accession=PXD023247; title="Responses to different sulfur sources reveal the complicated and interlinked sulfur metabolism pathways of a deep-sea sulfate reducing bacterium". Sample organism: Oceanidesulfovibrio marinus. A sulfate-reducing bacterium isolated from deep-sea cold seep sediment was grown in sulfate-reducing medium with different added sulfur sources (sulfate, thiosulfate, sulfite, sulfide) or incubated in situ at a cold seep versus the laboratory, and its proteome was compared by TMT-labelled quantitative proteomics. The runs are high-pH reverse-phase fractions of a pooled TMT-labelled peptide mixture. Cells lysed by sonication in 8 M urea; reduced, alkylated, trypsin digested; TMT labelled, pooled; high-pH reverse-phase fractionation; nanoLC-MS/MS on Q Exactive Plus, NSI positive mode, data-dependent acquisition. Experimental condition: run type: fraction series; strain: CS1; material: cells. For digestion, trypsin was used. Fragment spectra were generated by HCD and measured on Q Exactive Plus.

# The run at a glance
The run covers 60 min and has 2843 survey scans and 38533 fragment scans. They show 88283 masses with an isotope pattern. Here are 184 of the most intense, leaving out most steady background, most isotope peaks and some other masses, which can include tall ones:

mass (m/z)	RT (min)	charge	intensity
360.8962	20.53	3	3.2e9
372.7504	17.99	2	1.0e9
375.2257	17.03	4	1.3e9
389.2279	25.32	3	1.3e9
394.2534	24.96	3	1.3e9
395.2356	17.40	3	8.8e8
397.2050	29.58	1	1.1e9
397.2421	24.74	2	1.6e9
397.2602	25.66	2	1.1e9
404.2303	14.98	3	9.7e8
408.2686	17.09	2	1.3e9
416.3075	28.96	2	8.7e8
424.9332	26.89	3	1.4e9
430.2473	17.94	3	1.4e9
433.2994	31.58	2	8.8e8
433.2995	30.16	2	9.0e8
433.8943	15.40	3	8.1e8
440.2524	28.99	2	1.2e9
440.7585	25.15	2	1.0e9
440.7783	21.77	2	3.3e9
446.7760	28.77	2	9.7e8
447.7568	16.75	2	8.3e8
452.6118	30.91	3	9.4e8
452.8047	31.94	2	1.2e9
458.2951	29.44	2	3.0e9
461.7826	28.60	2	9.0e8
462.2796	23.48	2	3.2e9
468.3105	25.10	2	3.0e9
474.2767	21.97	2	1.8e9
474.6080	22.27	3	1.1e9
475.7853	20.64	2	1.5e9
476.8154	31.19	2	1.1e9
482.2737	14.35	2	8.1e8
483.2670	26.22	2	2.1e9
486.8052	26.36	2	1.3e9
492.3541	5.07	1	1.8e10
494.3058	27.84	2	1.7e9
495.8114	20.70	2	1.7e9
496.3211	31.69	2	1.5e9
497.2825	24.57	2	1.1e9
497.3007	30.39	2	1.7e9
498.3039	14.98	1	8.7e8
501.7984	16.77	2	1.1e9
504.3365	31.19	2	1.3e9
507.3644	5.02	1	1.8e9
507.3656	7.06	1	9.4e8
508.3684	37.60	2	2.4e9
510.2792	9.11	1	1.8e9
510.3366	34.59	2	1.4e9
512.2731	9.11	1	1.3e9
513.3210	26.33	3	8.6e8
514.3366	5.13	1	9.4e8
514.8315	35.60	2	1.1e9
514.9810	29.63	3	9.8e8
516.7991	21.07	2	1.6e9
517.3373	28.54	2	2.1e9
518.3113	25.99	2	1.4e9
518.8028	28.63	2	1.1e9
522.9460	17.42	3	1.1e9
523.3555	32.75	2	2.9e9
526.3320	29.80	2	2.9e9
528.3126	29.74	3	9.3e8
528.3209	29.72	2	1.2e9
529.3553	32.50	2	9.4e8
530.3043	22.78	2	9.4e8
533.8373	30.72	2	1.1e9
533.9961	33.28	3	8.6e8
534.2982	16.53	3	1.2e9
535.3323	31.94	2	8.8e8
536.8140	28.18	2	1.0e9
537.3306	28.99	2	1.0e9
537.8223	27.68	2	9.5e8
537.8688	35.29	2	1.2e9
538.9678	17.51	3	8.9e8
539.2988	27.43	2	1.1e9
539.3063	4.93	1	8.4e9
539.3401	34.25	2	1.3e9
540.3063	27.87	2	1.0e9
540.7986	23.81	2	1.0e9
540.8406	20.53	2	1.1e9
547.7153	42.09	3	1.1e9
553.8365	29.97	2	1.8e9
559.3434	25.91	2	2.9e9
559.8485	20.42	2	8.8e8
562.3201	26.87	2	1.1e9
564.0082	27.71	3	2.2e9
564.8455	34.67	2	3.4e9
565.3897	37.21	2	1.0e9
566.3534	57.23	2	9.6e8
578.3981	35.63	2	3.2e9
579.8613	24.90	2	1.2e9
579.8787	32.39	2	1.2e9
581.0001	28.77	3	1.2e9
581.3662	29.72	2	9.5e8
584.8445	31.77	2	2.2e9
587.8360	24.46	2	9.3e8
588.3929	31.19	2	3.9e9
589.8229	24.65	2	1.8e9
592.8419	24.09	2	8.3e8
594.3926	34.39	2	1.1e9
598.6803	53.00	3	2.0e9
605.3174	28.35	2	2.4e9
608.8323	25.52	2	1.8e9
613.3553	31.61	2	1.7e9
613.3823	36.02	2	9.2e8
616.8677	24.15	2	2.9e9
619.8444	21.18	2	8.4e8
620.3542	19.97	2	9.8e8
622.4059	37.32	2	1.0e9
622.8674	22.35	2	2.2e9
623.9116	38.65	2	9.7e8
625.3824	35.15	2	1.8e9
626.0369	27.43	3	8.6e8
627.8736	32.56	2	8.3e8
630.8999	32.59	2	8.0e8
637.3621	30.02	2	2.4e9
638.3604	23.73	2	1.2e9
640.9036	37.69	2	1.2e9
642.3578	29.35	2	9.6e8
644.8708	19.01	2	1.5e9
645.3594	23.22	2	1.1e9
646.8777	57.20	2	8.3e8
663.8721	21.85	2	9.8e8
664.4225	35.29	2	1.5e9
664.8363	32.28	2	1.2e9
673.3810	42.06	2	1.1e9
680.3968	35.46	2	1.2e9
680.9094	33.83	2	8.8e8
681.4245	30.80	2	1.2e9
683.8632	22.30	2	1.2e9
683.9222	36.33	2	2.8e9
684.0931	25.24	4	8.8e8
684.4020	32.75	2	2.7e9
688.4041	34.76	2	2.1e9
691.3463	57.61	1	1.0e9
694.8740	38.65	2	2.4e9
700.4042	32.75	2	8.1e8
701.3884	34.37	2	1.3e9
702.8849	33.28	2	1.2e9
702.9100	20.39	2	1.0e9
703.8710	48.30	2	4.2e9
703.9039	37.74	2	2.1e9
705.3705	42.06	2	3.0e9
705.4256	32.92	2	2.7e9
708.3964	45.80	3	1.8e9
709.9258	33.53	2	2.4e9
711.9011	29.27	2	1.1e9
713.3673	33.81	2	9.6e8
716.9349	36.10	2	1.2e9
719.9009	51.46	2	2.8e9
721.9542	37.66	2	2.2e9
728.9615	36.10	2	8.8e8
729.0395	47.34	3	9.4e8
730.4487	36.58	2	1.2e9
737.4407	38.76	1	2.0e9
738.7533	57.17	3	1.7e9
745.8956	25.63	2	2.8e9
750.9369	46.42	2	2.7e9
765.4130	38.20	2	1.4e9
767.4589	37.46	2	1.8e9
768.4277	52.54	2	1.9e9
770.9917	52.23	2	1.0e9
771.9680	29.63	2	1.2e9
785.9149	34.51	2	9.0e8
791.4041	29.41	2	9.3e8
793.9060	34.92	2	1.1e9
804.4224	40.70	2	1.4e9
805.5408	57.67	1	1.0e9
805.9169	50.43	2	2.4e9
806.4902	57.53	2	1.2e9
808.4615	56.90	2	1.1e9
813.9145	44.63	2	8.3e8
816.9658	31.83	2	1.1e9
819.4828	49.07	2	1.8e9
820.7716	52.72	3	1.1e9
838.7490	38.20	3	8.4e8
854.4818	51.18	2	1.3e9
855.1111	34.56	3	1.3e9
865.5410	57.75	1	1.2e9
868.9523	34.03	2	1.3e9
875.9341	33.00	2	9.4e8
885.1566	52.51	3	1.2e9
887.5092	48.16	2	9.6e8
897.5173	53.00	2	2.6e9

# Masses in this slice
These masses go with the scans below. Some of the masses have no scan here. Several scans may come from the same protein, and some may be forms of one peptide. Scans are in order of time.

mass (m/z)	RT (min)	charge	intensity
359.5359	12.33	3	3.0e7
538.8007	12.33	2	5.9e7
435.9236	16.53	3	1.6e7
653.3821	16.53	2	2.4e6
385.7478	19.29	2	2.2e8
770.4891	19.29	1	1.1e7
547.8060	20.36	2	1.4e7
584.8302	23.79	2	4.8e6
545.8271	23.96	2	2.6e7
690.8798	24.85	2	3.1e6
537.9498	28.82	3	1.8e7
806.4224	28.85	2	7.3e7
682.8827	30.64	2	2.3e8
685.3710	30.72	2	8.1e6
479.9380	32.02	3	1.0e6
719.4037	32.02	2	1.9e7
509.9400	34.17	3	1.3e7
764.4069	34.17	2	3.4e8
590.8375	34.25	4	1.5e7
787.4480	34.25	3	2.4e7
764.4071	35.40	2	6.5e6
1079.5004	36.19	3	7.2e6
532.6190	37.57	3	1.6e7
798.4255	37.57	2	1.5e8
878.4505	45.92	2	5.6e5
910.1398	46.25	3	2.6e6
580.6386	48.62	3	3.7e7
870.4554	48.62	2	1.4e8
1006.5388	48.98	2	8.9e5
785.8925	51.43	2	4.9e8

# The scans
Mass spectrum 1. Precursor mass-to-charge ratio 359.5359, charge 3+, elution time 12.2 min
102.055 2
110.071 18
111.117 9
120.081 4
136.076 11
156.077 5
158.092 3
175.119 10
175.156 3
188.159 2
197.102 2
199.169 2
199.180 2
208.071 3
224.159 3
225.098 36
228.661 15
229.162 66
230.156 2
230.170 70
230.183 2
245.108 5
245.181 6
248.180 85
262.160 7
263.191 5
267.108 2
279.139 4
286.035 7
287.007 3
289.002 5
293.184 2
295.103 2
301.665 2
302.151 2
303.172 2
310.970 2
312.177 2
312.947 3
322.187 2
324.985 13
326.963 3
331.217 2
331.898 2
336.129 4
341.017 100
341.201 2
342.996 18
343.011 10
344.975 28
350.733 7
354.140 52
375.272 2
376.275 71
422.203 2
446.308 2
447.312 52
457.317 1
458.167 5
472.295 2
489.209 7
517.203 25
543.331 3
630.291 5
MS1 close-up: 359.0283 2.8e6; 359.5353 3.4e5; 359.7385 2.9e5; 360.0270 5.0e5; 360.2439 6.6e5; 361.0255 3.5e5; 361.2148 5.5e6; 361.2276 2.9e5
Best match: SHEYLAK(+229.16)
Confidence in the match: fairly confident, 95%
Source protein: sulfate adenylyltransferase (sat, A0A6P1ZKR7)
Fragment annotation:
376.275 y1
230.170 intact tag
447.312 y2
354.140 b3
225.098 b2
517.203 b4
110.071 H immonium
136.076 Y immonium
489.209 a4
630.291 b5
336.129 b3-H2O
224.159 y2 2+
197.102 a2
102.055 E immonium

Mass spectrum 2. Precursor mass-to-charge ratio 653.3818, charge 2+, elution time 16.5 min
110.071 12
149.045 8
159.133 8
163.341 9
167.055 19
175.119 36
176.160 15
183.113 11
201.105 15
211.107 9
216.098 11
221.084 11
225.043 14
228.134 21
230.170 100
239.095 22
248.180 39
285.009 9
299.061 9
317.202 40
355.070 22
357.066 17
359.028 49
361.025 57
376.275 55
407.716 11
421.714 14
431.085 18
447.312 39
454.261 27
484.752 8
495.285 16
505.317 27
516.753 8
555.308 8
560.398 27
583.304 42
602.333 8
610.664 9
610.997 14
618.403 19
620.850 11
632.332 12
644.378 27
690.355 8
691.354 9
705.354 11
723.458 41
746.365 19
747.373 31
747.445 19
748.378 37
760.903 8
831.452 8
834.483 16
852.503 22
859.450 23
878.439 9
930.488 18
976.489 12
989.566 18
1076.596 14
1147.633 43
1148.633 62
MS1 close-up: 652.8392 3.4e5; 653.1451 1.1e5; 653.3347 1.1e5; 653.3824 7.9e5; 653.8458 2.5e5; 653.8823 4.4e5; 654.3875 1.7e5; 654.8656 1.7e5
Relative to scan 1, this peptide measures about 229.16 Da heavier. Recurring here: that scan's y1 and y2. Shifted by that mass: scan 1's b2 to 454.261, b3 to 583.304, b4 to 746.365, b5 to 859.450.
Best match: (+229.16)-SHEYLAK(+229.16)
Confidence in the match: confident, 99%
Source protein: sulfate adenylyltransferase (sat, A0A6P1ZKR7)
Fragment annotation:
230.170 intact tag
376.275 y1
583.304 b3
723.458 y4
317.202 b1
447.312 y2
644.378 p-H2O 2+
560.398 y3
454.261 b2
859.450 b5
852.503 y5
746.365 b4
930.488 b6
989.566 y6
495.285 y6 2+
110.071 H immonium
555.308 a3
831.452 a5

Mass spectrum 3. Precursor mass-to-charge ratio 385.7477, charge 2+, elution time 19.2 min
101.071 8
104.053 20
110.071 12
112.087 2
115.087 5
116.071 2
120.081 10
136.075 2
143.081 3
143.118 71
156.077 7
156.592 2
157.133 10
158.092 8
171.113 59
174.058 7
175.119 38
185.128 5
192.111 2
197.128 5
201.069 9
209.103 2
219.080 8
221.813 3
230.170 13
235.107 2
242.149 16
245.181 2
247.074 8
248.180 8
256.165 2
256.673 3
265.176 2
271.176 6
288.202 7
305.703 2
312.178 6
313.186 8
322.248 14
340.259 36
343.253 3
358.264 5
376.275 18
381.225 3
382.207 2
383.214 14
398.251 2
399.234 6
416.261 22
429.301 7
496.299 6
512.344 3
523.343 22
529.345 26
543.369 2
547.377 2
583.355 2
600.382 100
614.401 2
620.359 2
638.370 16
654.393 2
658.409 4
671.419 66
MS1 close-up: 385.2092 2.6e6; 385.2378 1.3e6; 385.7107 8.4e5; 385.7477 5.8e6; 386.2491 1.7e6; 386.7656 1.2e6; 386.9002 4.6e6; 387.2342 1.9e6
Best match: VAALQLR
Confidence in the match: confident, 99%
Source protein: sulfate adenylyltransferase (sat, A0A6P1ZKR7)
Fragment annotation:
600.382 y5
143.118 a2
671.419 y6
171.113 b2
175.119 y1
529.345 y4
416.261 y3
242.149 b3
157.133 internal-AL-CO
101.071 Q immonium
158.092 y1-NH3
313.186 internal-ALQ
288.202 y2
271.176 y2-NH3
399.234 y3-NH3
185.128 internal-AL
115.087 internal-AA-CO
143.081 internal-AA
112.087 R-NH3 immonium
583.355 y5-NH3
256.165 internal-AAL
398.251 y3-H2O
265.176 y4 2+
654.393 y6-NH3

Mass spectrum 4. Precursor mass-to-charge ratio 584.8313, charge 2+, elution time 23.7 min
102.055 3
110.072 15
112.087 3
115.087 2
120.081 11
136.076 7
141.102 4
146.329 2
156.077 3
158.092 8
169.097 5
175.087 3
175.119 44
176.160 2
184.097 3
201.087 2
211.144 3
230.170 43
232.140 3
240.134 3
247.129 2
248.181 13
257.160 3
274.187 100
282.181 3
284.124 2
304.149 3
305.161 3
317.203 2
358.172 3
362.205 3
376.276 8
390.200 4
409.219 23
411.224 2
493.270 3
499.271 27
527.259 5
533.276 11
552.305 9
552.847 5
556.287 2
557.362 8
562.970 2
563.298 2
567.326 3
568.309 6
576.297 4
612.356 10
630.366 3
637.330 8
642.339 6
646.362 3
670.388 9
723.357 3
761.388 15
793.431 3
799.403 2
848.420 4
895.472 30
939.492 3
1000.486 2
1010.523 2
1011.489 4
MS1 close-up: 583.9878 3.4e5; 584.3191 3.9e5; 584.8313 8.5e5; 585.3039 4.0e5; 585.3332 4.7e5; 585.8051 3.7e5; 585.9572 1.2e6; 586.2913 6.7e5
Best match: (+229.16)-PGDIPADVR
Confidence in the match: fairly confident, 95%
Source protein: sulfate adenylyltransferase (sat, A0A6P1ZKR7)
Fragment annotation:
274.187 y2
175.119 y1
230.170 intact tag
895.472 b7
499.271 b3
612.356 b4
670.388 y6
158.092 y1-NH3
169.097 internal-PA
141.102 internal-PA-CO
257.160 y2-NH3
211.144 internal-IP
112.087 R-NH3 immonium
282.181 internal-IPA
284.124 internal-PAD

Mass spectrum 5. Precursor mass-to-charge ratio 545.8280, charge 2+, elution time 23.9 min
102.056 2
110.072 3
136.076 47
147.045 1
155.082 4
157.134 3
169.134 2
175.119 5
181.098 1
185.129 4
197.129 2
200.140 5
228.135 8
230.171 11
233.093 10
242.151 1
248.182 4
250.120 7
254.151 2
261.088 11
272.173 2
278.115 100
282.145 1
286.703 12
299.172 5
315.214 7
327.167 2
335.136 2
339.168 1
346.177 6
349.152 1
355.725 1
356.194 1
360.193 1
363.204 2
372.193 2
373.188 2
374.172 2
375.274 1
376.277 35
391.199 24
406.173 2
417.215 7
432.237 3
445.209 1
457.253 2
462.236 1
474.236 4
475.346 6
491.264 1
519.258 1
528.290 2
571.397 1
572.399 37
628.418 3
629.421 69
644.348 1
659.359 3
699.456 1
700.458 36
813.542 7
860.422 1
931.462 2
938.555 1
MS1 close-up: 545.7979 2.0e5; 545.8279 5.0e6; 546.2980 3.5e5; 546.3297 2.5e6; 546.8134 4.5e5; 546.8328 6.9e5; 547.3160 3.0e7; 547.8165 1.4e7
Best match: YNLAGPVK(+229.16)
Confidence in the match: confident, 99%
Source protein: sulfate adenylyltransferase (sat, A0A6P1ZKR7)
Fragment annotation:
278.115 b2
629.421 y4
136.076 Y immonium
572.399 y3
700.458 y5
376.277 y1
391.199 b3
261.088 b2-NH3
230.171 intact tag
228.135 internal-NL
250.120 a2
813.542 y6
315.214 y4 2+
475.346 y2
299.172 internal-NLA
200.140 internal-NL-CO
155.082 internal-GP
185.129 internal-LA
157.134 internal-LA-CO
169.134 internal-PV-CO
254.151 internal-GPV
374.172 b3-NH3
197.129 internal-PV
373.188 b3-H2O
363.204 a3
462.236 b4
519.258 b5
356.194 internal-NLAG
242.151 internal-LAG
445.209 b4-NH3
491.264 a5

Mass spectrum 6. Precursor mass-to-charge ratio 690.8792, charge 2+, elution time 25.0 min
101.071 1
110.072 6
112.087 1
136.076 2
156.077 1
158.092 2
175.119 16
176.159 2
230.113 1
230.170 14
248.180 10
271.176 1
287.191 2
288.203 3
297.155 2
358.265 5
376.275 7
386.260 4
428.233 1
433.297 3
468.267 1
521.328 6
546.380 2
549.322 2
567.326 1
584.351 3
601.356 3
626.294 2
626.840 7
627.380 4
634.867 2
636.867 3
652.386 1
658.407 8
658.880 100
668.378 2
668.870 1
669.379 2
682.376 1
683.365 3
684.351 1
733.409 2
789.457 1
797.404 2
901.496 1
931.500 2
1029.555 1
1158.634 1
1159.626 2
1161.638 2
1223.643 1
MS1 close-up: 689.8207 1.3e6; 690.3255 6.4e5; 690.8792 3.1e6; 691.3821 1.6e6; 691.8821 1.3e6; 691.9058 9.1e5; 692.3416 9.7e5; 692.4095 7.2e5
Best match: (+229.16)-GVYM(+15.99)TPAQIR
Confidence in the match: confident, 99%
Source protein: sulfate adenylyltransferase (sat, A0A6P1ZKR7)
Fragment annotation:
658.880 p-CH4SO 2+
175.119 y1
230.170 intact tag
521.328 a3
358.265 a2
386.260 b2
584.351 y5
288.203 y2
136.076 Y immonium
287.191 b1
158.092 y1-NH3
733.409 b5-CH4SO
931.500 y8-CH4SO
797.404 b5
297.155 internal-PAQ
549.322 b3
668.378 y6-NH3
271.176 y2-NH3
101.071 Q immonium
1029.555 b8-CH4SO
112.087 R-NH3 immonium
567.326 y5-NH3
901.496 b7-CH4SO

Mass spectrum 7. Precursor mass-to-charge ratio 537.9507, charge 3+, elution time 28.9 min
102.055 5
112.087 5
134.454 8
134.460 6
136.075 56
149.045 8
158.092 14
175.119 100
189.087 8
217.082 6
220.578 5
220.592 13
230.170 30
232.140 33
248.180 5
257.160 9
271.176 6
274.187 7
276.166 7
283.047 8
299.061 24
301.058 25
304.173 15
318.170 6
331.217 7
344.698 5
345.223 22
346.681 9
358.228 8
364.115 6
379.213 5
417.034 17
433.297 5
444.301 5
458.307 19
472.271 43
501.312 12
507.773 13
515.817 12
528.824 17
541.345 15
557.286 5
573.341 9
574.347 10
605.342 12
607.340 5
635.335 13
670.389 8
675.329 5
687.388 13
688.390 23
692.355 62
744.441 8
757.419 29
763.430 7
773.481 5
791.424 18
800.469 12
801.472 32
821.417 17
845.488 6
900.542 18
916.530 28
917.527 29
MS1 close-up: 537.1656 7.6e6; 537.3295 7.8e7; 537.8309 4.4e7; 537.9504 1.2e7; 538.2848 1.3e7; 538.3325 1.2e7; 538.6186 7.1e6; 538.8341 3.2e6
Best match: (+229.16)-QNYGVSEM(+15.99)LIGR
Confidence in the match: confident, 99%
Source protein: sulfate adenylyltransferase (sat, A0A6P1ZKR7)
Fragment annotation:
175.119 y1
692.355 b4
136.075 Y immonium
472.271 b2
232.140 y2
230.170 intact tag
757.419 y7-CH4SO
345.223 y3
458.307 y4
791.424 b5
821.417 y7
541.345 y5-CH4SO
158.092 y1-NH3
635.335 b3
605.342 y5
189.087 internal-SE-CO
670.389 y6-CH4SO
358.228 b1
763.430 a5
217.082 internal-SE
364.115 internal-SEM(+15.99)
675.329 b4-NH3
112.087 R-NH3 immonium
102.055 E immonium
607.340 a3
Probably co-isolated: (+229.16)-TIENLVR, charge 2, m/z 537.33; its peaks: y2 274.187, b2 444.301, y4 501.312, b3 573.341, b4 687.388, b5 800.469

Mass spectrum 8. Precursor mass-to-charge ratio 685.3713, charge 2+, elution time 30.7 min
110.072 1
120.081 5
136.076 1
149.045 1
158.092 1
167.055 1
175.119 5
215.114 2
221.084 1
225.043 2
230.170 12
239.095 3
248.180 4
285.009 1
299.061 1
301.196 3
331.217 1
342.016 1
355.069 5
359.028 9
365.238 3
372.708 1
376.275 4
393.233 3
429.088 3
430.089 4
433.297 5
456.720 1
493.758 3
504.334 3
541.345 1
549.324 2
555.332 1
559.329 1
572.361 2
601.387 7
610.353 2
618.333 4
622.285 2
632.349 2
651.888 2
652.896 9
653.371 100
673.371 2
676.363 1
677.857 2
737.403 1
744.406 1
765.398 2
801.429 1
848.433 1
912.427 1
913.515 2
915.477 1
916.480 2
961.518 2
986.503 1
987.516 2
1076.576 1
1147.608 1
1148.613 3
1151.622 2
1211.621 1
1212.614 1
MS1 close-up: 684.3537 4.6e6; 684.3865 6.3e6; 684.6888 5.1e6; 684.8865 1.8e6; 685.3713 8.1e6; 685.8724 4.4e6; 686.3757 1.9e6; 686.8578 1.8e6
Against scan 7, the neutral mass is about 242.10 Da lighter. Shared peaks include scan 7's y1. Moved by the same mass: scan 7's b3 to 393.233 (b1 here), b5 to 549.324 (b3 here).
Best match: (+229.16)-YGVSEM(+15.99)LIGR
Confidence in the match: leaning, 75%
Next best: other [doubtful, 25%]
Source protein: sulfate adenylyltransferase (sat, A0A6P1ZKR7), if the peptide is right
Fragment annotation:
653.371 p-CH4SO 2+
230.170 intact tag
175.119 y1
393.233 b1
365.238 a1
913.515 y9-CH4SO
765.398 b5
961.518 b7-CH4SO
215.114 y2-NH3
549.324 b3
158.092 y1-NH3
676.363 p-H2O 2+
848.433 b6-CH4SO
541.345 y5-CH4SO
136.076 Y immonium
912.427 b6
737.403 a5

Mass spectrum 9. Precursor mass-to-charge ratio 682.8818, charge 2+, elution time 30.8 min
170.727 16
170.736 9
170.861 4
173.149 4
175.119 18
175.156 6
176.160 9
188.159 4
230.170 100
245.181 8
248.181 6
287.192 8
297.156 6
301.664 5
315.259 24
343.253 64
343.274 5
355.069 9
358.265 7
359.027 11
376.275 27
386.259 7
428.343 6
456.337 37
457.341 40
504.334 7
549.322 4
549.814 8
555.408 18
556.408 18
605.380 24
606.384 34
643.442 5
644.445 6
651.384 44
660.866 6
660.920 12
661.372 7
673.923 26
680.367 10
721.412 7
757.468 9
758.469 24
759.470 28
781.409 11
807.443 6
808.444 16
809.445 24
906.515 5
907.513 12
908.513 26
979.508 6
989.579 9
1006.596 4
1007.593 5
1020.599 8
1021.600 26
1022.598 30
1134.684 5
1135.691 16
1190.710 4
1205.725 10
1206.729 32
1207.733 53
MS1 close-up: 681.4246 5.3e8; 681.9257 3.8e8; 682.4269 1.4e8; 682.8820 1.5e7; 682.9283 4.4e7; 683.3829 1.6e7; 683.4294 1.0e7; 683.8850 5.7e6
Compared with scan 6, this peptide measures about 15.99 Da lighter. Recurring here: that scan's b1, b2, b3 and y1. Shifted by that mass: that scan's b5 to 781.409.
Best match: (+229.16)-GVYMTPAQIR
Confidence in the match: leaning, 75%
Next best: other [doubtful, 25%]
Source protein: sulfate adenylyltransferase (sat, A0A6P1ZKR7), if the peptide is right
Fragment annotation:
230.170 intact tag
175.119 y1
781.409 b5
680.367 b4
287.192 b1
386.259 b2
358.265 a2
979.508 y8
549.322 b3

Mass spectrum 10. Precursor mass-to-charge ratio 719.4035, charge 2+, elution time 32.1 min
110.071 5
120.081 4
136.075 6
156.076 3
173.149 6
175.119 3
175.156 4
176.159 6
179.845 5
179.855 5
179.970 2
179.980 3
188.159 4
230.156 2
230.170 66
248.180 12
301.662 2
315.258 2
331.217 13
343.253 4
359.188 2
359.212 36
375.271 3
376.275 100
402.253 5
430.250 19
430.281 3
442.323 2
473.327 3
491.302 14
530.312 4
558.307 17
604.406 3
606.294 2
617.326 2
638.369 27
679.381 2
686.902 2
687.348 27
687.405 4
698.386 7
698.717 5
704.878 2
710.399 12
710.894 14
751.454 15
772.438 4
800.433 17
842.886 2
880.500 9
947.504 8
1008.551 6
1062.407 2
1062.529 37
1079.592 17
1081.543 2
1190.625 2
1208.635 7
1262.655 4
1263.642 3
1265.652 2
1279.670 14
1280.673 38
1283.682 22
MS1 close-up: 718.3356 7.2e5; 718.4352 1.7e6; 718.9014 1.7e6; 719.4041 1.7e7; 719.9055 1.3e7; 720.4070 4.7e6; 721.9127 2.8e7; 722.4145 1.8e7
Best match: (+229.16)-EAQEIFDK(+229.16)
Confidence in the match: confident, 99%
Source protein: sulfate adenylyltransferase (sat, A0A6P1ZKR7)
Fragment annotation:
376.275 y1
230.170 intact tag
1062.529 b7
359.212 b1
687.348 b4
638.369 y3
430.250 b2
800.433 b5
1079.592 y7
558.307 b3
751.454 y4
710.894 p-NH3 2+
491.302 y2
331.217 a1
710.399 p-H2O 2+
880.500 y5
947.504 b6
1008.551 y6
402.253 a2
120.081 F immonium
772.438 a5
530.312 a3

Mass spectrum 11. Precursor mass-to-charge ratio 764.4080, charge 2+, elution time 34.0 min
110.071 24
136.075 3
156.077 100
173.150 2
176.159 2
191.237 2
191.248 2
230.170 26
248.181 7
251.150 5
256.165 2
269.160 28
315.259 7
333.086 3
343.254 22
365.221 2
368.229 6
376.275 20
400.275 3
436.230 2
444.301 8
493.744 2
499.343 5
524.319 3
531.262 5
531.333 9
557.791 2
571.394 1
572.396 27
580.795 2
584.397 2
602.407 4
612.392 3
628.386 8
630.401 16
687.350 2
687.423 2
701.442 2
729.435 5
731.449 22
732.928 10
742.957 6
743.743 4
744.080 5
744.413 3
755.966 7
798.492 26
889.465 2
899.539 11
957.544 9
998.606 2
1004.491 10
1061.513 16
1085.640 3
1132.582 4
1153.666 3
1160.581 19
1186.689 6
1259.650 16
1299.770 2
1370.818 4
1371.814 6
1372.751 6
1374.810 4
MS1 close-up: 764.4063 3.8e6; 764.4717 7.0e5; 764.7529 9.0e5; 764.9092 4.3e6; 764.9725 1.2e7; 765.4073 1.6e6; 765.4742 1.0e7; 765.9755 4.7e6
Best match: (+229.16)-LGVETC(+57.02)DGVVIH
Confidence in the match: confident, 99%
Source protein: sulfate adenylyltransferase (sat, A0A6P1ZKR7)
Fragment annotation:
156.077 y1
269.160 y2
230.170 intact tag
110.071 H immonium
343.254 b1
1160.581 b9
1259.650 b10
1061.513 b8
1004.491 b7
628.386 b4
315.259 a1
368.229 y3
499.343 b3
729.435 b5
251.150 y2-H2O
1132.582 a9
524.319 y5
400.275 b2
333.086 internal-C(+57.02)DG
889.465 b6
701.442 a5
256.165 internal-GVV

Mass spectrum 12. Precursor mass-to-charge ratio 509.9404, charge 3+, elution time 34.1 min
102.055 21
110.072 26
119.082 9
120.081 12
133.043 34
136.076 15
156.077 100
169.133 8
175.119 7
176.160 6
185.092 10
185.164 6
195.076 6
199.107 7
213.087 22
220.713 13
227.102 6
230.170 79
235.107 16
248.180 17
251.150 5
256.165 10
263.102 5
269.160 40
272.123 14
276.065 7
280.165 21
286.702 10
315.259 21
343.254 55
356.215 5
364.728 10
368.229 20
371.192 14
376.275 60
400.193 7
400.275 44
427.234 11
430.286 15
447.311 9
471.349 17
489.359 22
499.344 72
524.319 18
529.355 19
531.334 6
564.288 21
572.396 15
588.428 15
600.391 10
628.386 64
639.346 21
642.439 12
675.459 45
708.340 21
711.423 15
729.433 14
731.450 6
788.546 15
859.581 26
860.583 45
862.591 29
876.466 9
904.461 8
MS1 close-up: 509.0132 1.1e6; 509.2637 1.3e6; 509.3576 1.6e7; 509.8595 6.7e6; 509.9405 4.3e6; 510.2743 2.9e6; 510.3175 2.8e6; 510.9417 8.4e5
The same neutral mass as scan 11, at another charge and at about the same time. Recurring here: that scan's b2, b3, b4, b5, y1, y2, y3 and y5.
Best match: (+229.16)-LGVETC(+57.02)DGVVIH
Confidence in the match: confident, 99%
Source protein: sulfate adenylyltransferase (sat, A0A6P1ZKR7)
Fragment annotation:
156.077 y1
230.170 intact tag
499.344 b3
628.386 b4
343.254 b1
400.275 b2
269.160 y2
133.043 C(cam) immonium
110.072 H immonium
315.259 a1
102.055 E immonium
639.346 y6
368.229 y3
524.319 y5
471.349 a3
711.423 b5-H2O
371.192 internal-DGVV
272.123 internal-DGV
729.433 b5
256.165 internal-GVV
600.391 a4
400.193 y7 2+
251.150 y2-H2O

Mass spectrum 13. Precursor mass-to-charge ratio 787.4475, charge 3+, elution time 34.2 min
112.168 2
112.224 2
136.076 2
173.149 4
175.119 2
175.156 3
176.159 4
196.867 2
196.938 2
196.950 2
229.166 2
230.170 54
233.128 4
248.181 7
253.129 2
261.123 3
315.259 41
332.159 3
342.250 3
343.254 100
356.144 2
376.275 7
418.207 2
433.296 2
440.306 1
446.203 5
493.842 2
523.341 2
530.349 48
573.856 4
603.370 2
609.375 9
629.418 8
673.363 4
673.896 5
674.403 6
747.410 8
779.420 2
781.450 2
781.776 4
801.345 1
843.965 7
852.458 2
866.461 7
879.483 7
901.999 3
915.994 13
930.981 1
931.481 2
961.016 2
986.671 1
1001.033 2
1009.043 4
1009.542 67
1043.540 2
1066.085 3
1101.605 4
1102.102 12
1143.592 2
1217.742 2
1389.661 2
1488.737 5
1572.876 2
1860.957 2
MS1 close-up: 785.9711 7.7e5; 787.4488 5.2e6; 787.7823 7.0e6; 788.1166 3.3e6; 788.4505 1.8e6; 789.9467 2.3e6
Best match: (+229.16)-IPYANPEEAC(+57.02)K(+229.16)VPGK(+229.16)
Confidence in the match: confident, 99%
Source protein: sulfate adenylyltransferase (sat, A0A6P1ZKR7)
Fragment annotation:
343.254 b1
1009.542 y14 2+
230.170 intact tag
530.349 y3
315.259 a1
915.994 b12 2+
609.375 y7 2+
629.418 y4
866.461 b11 2+
376.275 y1
843.965 y11 2+
879.483 y12 2+
674.403 b4
673.896 y8 2+
446.203 internal-PYAN
573.856 y6 2+
781.776 p-NH3 3+
233.128 internal-PY-CO
673.363 y14 3+
261.123 internal-PY
332.159 internal-PYA
493.842 y5 2+
603.370 b3
1001.033 y14-NH3 2+
433.296 y2
1143.592 b8
961.016 y13 2+
1217.742 y7
1572.876 y10
356.144 internal-PEE
136.076 Y immonium
986.671 y5
440.306 b2

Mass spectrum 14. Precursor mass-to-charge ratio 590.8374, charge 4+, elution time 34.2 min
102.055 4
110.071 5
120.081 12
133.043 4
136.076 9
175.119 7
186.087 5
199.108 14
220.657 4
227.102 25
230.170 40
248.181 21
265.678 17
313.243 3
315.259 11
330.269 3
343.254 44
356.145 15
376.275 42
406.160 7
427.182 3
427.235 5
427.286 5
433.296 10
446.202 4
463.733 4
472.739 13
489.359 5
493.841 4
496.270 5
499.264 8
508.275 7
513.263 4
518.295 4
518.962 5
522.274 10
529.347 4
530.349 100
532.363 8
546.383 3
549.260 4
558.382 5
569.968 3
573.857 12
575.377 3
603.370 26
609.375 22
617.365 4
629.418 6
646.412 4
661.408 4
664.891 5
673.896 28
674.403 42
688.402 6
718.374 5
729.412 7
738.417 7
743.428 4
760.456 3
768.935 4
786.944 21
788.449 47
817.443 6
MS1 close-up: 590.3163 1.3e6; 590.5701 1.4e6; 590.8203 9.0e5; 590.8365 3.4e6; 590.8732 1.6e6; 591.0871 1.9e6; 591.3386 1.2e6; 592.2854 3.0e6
Same neutral mass as scan 13, in a different charge state and at about the same time. Shared peaks include that scan's y1, y2, y3, y4, y5 2+, y6 2+, y7 2+ and y8 2+.
Best match: (+229.16)-IPYANPEEAC(+57.02)K(+229.16)VPGK(+229.16)
Confidence in the match: confident, 99%
Source protein: sulfate adenylyltransferase (sat, A0A6P1ZKR7)
Fragment annotation:
530.349 y3
788.449 b5
343.254 b1
674.403 b4
376.275 y1
230.170 intact tag
673.896 y8 2+
603.370 b3
227.102 internal-PE
609.375 y7 2+
786.944 y10 2+
265.678 y3 2+
356.145 internal-PEE
199.108 internal-PE-CO
573.857 y6 2+
315.259 a1
433.296 y2
136.076 Y immonium
738.417 y9 2+
729.412 y9-H2O 2+
688.402 internal-AC(+57.02)K(+229.16)V
629.418 y4
186.087 internal-AN
718.374 internal-EAC(+57.02)K(+229.16)
664.891 y8-H2O 2+
617.365 internal-C(+57.02)K(+229.16)V
446.202 internal-PYAN
493.841 y5 2+
102.055 E immonium
518.295 internal-C(+57.02)K(+229.16)
646.412 a4
133.043 C(cam) immonium
760.456 a5
575.377 a3
427.182 internal-PEEA

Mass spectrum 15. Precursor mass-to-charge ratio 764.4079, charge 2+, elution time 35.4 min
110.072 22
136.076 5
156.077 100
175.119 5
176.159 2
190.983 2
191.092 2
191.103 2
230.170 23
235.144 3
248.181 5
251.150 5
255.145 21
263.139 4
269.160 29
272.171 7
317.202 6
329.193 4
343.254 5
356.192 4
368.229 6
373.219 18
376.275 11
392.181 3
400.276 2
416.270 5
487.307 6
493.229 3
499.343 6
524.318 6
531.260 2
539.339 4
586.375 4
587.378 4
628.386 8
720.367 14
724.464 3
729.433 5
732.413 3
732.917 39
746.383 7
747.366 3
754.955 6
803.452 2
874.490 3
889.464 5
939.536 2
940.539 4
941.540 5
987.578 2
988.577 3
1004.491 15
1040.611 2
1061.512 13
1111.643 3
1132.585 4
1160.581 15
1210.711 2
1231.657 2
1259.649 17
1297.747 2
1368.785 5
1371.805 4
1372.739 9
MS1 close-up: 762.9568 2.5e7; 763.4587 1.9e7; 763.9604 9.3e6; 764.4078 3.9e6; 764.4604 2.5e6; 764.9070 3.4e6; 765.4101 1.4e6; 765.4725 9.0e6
Same precursor as scan 11. Shared peaks include scan 11's b7, b8, b9, b10, y1, y2, y3 and y5.
Best match: (+229.16)-LGVETC(+57.02)DGVVIH
Confidence in the match: confident, 99%
Source protein: sulfate adenylyltransferase (sat, A0A6P1ZKR7)
Fragment annotation:
156.077 y1
269.160 y2
230.170 intact tag
110.072 H immonium
1259.649 b10
1160.581 b9
1004.491 b7
1061.512 b8
1372.739 b11
628.386 b4
368.229 y3
524.318 y5
499.343 b3
729.433 b5
343.254 b1
889.464 b6
251.150 y2-H2O
1132.585 a9
400.276 b2
1231.657 a10

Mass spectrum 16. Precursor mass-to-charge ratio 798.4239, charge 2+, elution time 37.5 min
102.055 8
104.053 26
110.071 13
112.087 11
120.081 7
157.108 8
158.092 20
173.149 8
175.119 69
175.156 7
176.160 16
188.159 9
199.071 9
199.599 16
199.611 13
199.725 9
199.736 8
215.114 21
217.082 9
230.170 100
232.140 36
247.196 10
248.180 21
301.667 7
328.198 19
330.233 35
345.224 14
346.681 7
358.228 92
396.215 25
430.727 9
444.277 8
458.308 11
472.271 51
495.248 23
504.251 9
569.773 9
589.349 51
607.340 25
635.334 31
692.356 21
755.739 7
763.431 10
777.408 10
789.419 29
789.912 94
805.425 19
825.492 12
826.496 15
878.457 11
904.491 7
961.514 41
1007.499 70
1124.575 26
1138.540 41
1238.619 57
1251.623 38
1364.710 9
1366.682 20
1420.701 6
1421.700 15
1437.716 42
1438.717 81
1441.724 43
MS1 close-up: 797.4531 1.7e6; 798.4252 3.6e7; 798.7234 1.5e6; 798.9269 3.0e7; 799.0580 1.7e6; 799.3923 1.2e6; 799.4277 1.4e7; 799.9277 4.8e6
Against scan 7, this peptide measures about 16.00 Da lighter. Shared peaks include scan 7's b1, b2, b3, b4, y1, y2, y3 and y4. Moved by the same mass: scan 7's y5 to 589.349, y7 to 805.425.
Best match: (+229.16)-QNYGVSEMLIGR
Confidence in the match: confident, 99%
Source protein: sulfate adenylyltransferase (sat, A0A6P1ZKR7)
Fragment annotation:
230.170 intact tag
789.912 p-NH3 2+
358.228 b1
1007.499 b7
175.119 y1
1238.619 y11
472.271 b2
589.349 y5
1138.540 b8
961.514 y9
1251.623 b9
232.140 y2
330.233 a1
635.334 b3
789.419 p-H2O 2+
1124.575 y10
104.053 M immonium
607.340 a3
692.356 b4
215.114 y2-NH3
158.092 y1-NH3
805.425 y7
328.198 y3-NH3
345.224 y3
878.457 b6
458.308 y4
112.087 R-NH3 immonium
217.082 internal-SE
1364.710 b10
199.071 internal-SE-H2O
157.108 y1-H2O
102.055 E immonium
444.277 a2
904.491 y8

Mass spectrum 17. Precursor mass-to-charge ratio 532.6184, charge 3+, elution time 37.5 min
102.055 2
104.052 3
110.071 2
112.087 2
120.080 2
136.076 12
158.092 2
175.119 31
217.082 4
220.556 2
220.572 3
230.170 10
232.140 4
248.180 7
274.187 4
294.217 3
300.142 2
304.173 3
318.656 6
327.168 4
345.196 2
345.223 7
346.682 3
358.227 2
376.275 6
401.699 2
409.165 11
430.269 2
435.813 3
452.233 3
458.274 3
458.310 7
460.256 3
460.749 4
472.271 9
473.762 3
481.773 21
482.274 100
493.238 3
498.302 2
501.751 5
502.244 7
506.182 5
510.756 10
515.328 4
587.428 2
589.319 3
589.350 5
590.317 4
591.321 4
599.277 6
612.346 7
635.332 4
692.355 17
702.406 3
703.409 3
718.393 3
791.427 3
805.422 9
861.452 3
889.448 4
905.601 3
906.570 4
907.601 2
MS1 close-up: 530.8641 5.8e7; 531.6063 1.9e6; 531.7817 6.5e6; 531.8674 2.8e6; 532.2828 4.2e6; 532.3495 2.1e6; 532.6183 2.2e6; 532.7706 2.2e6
The same neutral mass as scan 16, in a different charge state and at about the same time. Shared peaks include that scan's b3, b4, y1, y2, y3, y4, y5 and y7.
Best match: (+229.16)-QNYGVSEMLIGR
Confidence in the match: confident, 99%
Source protein: sulfate adenylyltransferase (sat, A0A6P1ZKR7)
Fragment annotation:
175.119 y1
692.355 b4
136.076 Y immonium
230.170 intact tag
805.422 y7
472.271 b2
458.310 y4
345.223 y3
589.350 y5
232.140 y2
635.332 b3
791.427 b5
718.393 y6
104.052 M immonium
112.087 R-NH3 immonium
158.092 y1-NH3
358.227 b1
102.055 E immonium

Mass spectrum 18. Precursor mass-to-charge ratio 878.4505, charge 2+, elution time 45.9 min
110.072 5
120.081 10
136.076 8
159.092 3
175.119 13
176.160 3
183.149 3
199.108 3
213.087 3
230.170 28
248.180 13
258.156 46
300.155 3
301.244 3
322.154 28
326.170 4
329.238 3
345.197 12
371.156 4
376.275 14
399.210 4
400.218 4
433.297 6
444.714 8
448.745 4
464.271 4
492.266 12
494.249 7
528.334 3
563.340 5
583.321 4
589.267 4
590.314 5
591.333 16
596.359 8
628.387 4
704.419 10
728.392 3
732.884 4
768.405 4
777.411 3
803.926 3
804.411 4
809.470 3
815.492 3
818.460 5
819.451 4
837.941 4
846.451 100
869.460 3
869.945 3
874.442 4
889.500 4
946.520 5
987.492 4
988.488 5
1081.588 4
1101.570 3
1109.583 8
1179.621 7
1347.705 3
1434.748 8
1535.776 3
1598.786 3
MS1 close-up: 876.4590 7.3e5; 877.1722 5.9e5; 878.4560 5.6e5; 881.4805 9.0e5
Best match: (+229.16)-DFVINAGYPLDM(+15.99)R
Confidence in the match: confident, 99%
Source protein: sulfate adenylyltransferase (sat, A0A6P1ZKR7)
Fragment annotation:
846.451 p-CH4SO 2+
258.156 y2-CH4SO
230.170 intact tag
322.154 y2
591.333 b3
175.119 y1
345.197 b1
492.266 b2
704.419 b4
120.081 F immonium
136.076 Y immonium
1109.583 b8
1434.748 b11
946.520 b7
818.460 b5
988.488 y9-CH4SO
563.340 a3
889.500 b6
874.442 y8-CH4SO
326.170 internal-PLD
583.321 y5-CH4SO
1081.588 a8
464.271 a2
1101.570 y10-CH4SO
869.945 p-NH3 2+
1347.705 y12-CH4SO
Probably co-isolated: (+229.16)-HDFVC(+57.02)VIEGGLPTGDGGVYGK(+229.16), charge 3, m/z 879.13; its peaks: y1 376.275, y2 433.297, y3 596.359, b4 728.392, y6 809.470, b6 987.492, y10 1179.621

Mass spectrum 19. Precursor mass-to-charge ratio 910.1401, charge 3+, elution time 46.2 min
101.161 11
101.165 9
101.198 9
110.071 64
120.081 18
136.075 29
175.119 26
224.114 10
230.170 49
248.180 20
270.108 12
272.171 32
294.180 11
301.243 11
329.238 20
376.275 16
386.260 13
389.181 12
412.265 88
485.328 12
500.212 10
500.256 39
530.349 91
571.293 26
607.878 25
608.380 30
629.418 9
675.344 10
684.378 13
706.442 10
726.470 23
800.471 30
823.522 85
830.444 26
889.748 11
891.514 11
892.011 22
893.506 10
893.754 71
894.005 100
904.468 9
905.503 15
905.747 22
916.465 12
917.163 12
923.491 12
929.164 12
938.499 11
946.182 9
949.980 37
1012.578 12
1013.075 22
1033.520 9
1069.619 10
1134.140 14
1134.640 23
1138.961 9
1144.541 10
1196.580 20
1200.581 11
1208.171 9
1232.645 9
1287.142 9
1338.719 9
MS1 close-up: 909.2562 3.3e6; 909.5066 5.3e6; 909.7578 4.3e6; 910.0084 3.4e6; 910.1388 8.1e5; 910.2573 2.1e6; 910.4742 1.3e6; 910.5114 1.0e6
Best match: (+229.16)-VLSEGDYAERFPGVYMTPAQIR
Confidence in the match: tentative, 60%
Next best: other [tentative, 40%]
Source protein: sulfate adenylyltransferase (sat, A0A6P1ZKR7), if the peptide is right
Fragment annotation:
230.170 intact tag
949.980 y16 2+
136.075 Y immonium
175.119 y1
830.444 b6
329.238 b1
120.081 F immonium
1200.581 y21 2+
301.243 a1
675.344 b10 2+
1232.645 y11
Probably co-isolated: (+229.16)-GVVLSDGK(+229.16)PVANADLEIEFM(+15.99)NHPPVPGK(+229.16), charge 4, m/z 909.26; its peaks: y1 376.275, b2 386.260, b3 485.328, y3 530.349, y4 629.418, y5 726.470, b6 800.471, y6 823.522

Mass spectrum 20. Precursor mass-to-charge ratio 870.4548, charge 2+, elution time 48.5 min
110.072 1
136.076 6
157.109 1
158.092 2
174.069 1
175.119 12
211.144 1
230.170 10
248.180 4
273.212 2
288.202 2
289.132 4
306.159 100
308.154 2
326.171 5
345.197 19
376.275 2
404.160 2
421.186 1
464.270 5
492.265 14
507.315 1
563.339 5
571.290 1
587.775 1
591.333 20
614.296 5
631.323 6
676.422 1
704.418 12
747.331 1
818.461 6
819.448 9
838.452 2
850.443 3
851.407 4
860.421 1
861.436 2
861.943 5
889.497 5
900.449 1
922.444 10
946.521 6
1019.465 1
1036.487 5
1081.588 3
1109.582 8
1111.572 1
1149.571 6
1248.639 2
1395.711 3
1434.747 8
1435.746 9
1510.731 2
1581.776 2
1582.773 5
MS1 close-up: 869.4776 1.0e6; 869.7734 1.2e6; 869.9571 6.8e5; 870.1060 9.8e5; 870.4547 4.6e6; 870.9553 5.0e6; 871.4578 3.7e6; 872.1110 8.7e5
Against scan 18, the neutral mass is about 15.99 Da lighter. The peaks in common include that scan's b3, b4, b5, b6, b7, b8, b11 and y1. Moved by the same mass: that scan's y2 to 306.159.
Best match: (+229.16)-DFVINAGYPLDMR
Confidence in the match: confident, 99%
Source protein: sulfate adenylyltransferase (sat, A0A6P1ZKR7)
Fragment annotation:
306.159 y2
591.333 b3
345.197 b1
492.265 b2
704.418 b4
175.119 y1
230.170 intact tag
922.444 y8
1435.746 b11 M+1
1109.582 b8
1434.747 b11
946.521 b7
818.461 b5
136.076 Y immonium
1149.571 y10
631.323 y5
326.171 internal-PLD
861.943 p-NH3 2+
889.497 b6
1036.487 y9
464.270 a2
614.296 y5-NH3
563.339 a3
851.407 y7
289.132 y2-NH3
1395.711 y12
1081.588 a8
1248.639 y11
404.160 y3-NH3
158.092 y1-NH3
676.422 a4
421.186 y3
211.144 internal-PL
157.109 y1-H2O
1019.465 y9-NH3

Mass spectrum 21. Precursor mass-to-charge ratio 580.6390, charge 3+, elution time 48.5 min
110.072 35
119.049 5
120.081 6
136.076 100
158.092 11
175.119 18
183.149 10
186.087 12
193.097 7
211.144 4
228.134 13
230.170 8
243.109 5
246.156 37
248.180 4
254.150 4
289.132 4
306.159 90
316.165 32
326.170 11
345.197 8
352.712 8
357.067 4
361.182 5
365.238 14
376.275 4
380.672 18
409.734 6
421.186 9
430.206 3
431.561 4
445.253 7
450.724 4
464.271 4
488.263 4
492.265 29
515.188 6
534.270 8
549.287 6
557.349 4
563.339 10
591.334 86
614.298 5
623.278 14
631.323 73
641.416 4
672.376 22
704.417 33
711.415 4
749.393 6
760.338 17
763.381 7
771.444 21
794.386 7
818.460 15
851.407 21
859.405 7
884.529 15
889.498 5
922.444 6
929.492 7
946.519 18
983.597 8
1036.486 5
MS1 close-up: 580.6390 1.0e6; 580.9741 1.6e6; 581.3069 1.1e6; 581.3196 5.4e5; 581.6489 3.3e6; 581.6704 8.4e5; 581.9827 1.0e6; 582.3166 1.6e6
The same neutral mass as scan 20, in a different charge state and at about the same time. Shared peaks include scan 20's b7, y1, y2, y3, y5, y7, y8 and y9.
Best match: (+229.16)-DFVINAGYPLDMR
Confidence in the match: confident, 99%
Source protein: sulfate adenylyltransferase (sat, A0A6P1ZKR7)
Fragment annotation:
136.076 Y immonium
306.159 y2
591.334 b3
631.323 y5
704.417 b4
316.165 y5 2+
492.265 b2
851.407 y7
175.119 y1
946.519 b7
818.460 b5
228.134 internal-IN
186.087 internal-NA
326.170 internal-PLD
158.092 y1-NH3
183.149 internal-PL-CO
563.339 a3
421.186 y3
534.270 y4
345.197 b1
230.170 intact tag
929.492 b7-NH3
794.386 y6
922.444 y8
120.081 F immonium
889.498 b6
243.109 internal-NAG
614.298 y5-NH3
1036.486 y9
211.144 internal-PL
464.271 a2
289.132 y2-NH3

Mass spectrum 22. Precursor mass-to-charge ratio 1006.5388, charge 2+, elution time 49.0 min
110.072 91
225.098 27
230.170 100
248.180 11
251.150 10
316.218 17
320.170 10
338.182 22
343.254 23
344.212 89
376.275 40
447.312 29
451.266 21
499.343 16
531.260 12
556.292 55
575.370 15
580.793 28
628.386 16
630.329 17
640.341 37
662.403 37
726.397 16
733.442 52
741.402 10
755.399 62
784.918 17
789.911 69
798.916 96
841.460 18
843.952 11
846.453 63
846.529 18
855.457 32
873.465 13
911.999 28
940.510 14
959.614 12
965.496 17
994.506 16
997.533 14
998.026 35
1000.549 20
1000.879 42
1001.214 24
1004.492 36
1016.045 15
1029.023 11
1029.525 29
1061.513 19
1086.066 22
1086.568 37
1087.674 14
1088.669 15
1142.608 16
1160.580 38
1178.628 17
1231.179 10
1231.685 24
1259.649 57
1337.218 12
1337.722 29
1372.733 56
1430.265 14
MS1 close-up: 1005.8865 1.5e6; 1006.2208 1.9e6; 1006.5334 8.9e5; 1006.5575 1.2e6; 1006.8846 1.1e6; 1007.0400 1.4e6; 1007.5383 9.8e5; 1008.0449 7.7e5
Against scan 11, this peptide measures about 484.26 Da heavier. Shared peaks include scan 11's b1, b3, b4, b7, b8, b9 and b10. Moved by the same mass: scan 11's y1 to 640.341 (y6 here).
Best match: (+229.16)-LGVETC(+57.02)DGVVIHSLIGN
Confidence in the match: confident, 99%
Source protein: sulfate adenylyltransferase (sat, A0A6P1ZKR7)
Fragment annotation:
230.170 intact tag
798.916 b13 2+
110.072 H immonium
789.911 b13-H2O 2+
846.453 b14-H2O 2+
755.399 b12 2+
1259.649 b10
1372.733 b11
1160.580 b9
640.341 y6
1004.492 b7
998.026 p-NH3 2+
855.457 b14 2+
911.999 b15 2+
225.098 internal-HS
343.254 b1
338.182 internal-IHS
451.266 internal-IHSL
1061.513 b8
628.386 b4
499.343 b3
940.510 b16 2+
997.533 p-H2O 2+
320.170 internal-IHS-H2O
251.150 internal-IH

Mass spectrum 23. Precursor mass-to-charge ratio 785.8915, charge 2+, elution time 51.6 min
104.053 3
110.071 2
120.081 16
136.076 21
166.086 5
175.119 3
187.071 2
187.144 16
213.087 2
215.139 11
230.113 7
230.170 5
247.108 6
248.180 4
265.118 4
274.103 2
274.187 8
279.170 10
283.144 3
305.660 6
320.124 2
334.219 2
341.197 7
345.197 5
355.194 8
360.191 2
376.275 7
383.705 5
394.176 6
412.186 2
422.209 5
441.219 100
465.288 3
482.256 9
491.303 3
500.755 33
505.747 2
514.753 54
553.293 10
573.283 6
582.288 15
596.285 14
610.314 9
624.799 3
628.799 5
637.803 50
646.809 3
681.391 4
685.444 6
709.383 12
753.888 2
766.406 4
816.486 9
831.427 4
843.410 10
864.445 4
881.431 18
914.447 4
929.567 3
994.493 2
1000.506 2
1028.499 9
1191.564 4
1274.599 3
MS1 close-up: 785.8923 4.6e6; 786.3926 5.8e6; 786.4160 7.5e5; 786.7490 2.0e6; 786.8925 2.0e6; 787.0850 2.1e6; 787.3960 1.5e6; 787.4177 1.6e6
Best match: (+229.16)-DHAGVGDFYTLF
Confidence in the match: confident, 99%
Source protein: sulfate adenylyltransferase (sat, A0A6P1ZKR7)
Fragment annotation:
441.219 b7 2+
514.753 b8 2+
637.803 b10-H2O 2+
136.076 Y immonium
881.431 b7
120.081 F immonium
187.144 internal-TL-CO
596.285 b9 2+
709.383 b5
215.139 internal-TL
553.293 b3
279.170 y2
482.256 b2
1028.499 b8
610.314 b4
394.176 internal-FYT-H2O
247.108 internal-YT-H2O
230.170 intact tag
166.086 y1
345.197 b1
383.705 b6 2+
681.391 a5
1191.564 b9
766.406 b6
265.118 internal-YT
1274.599 b10-H2O
646.809 b10 2+
110.071 H immonium
505.747 b8-H2O 2+
412.186 internal-FYT
1000.506 a8
320.124 internal-GDF

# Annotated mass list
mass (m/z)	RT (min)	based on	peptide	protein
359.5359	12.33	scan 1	SHEYLAK(+229.16)	sat
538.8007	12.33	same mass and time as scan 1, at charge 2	SHEYLAK(+229.16)	sat
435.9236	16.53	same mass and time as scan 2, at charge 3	(+229.16)-SHEYLAK(+229.16)	sat
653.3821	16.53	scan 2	(+229.16)-SHEYLAK(+229.16)	sat
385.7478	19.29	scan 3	VAALQLR	sat
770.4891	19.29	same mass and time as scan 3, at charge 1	VAALQLR	sat
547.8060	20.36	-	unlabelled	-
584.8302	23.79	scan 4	(+229.16)-PGDIPADVR	sat
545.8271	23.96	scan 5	YNLAGPVK(+229.16)	sat
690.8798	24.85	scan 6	(+229.16)-GVYM(+15.99)TPAQIR	sat
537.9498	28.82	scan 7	(+229.16)-QNYGVSEM(+15.99)LIGR	sat
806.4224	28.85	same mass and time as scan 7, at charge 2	(+229.16)-QNYGVSEM(+15.99)LIGR	sat
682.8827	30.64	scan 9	(+229.16)-GVYMTPAQIR (uncertain)	sat, if the peptide is right
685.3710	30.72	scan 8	(+229.16)-YGVSEM(+15.99)LIGR (uncertain)	sat, if the peptide is right
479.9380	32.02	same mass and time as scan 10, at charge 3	(+229.16)-EAQEIFDK(+229.16)	sat
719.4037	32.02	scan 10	(+229.16)-EAQEIFDK(+229.16)	sat
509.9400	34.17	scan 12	(+229.16)-LGVETC(+57.02)DGVVIH	sat
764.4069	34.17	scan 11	(+229.16)-LGVETC(+57.02)DGVVIH	sat
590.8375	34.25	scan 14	(+229.16)-IPYANPEEAC(+57.02)K(+229.16)VPGK(+229.16)	sat
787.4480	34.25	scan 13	(+229.16)-IPYANPEEAC(+57.02)K(+229.16)VPGK(+229.16)	sat
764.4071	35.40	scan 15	(+229.16)-LGVETC(+57.02)DGVVIH	sat
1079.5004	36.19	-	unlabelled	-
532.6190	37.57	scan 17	(+229.16)-QNYGVSEMLIGR	sat
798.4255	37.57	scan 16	(+229.16)-QNYGVSEMLIGR	sat
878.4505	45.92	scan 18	(+229.16)-DFVINAGYPLDM(+15.99)R	sat
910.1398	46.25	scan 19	(+229.16)-VLSEGDYAERFPGVYMTPAQIR (uncertain)	sat, if the peptide is right
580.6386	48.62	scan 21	(+229.16)-DFVINAGYPLDMR	sat
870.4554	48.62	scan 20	(+229.16)-DFVINAGYPLDMR	sat
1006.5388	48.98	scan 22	(+229.16)-LGVETC(+57.02)DGVVIHSLIGN	sat
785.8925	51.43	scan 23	(+229.16)-DHAGVGDFYTLF	sat

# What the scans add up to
- Scans 1, 2, 3, 4, 5, 6, 7, 10, 11, 12, 13, 14, 15, 16, 17, 18, 20, 21, 22 and 23: 12 peptides of sulfate adenylyltransferase (sat, A0A6P1ZKR7). These scans cover residues 164-171, 184-193, 204-210, 216-239, 242-250, 265-277 and 292-338 of its 428 residues. Scans 8, 9 and 19 may belong here too.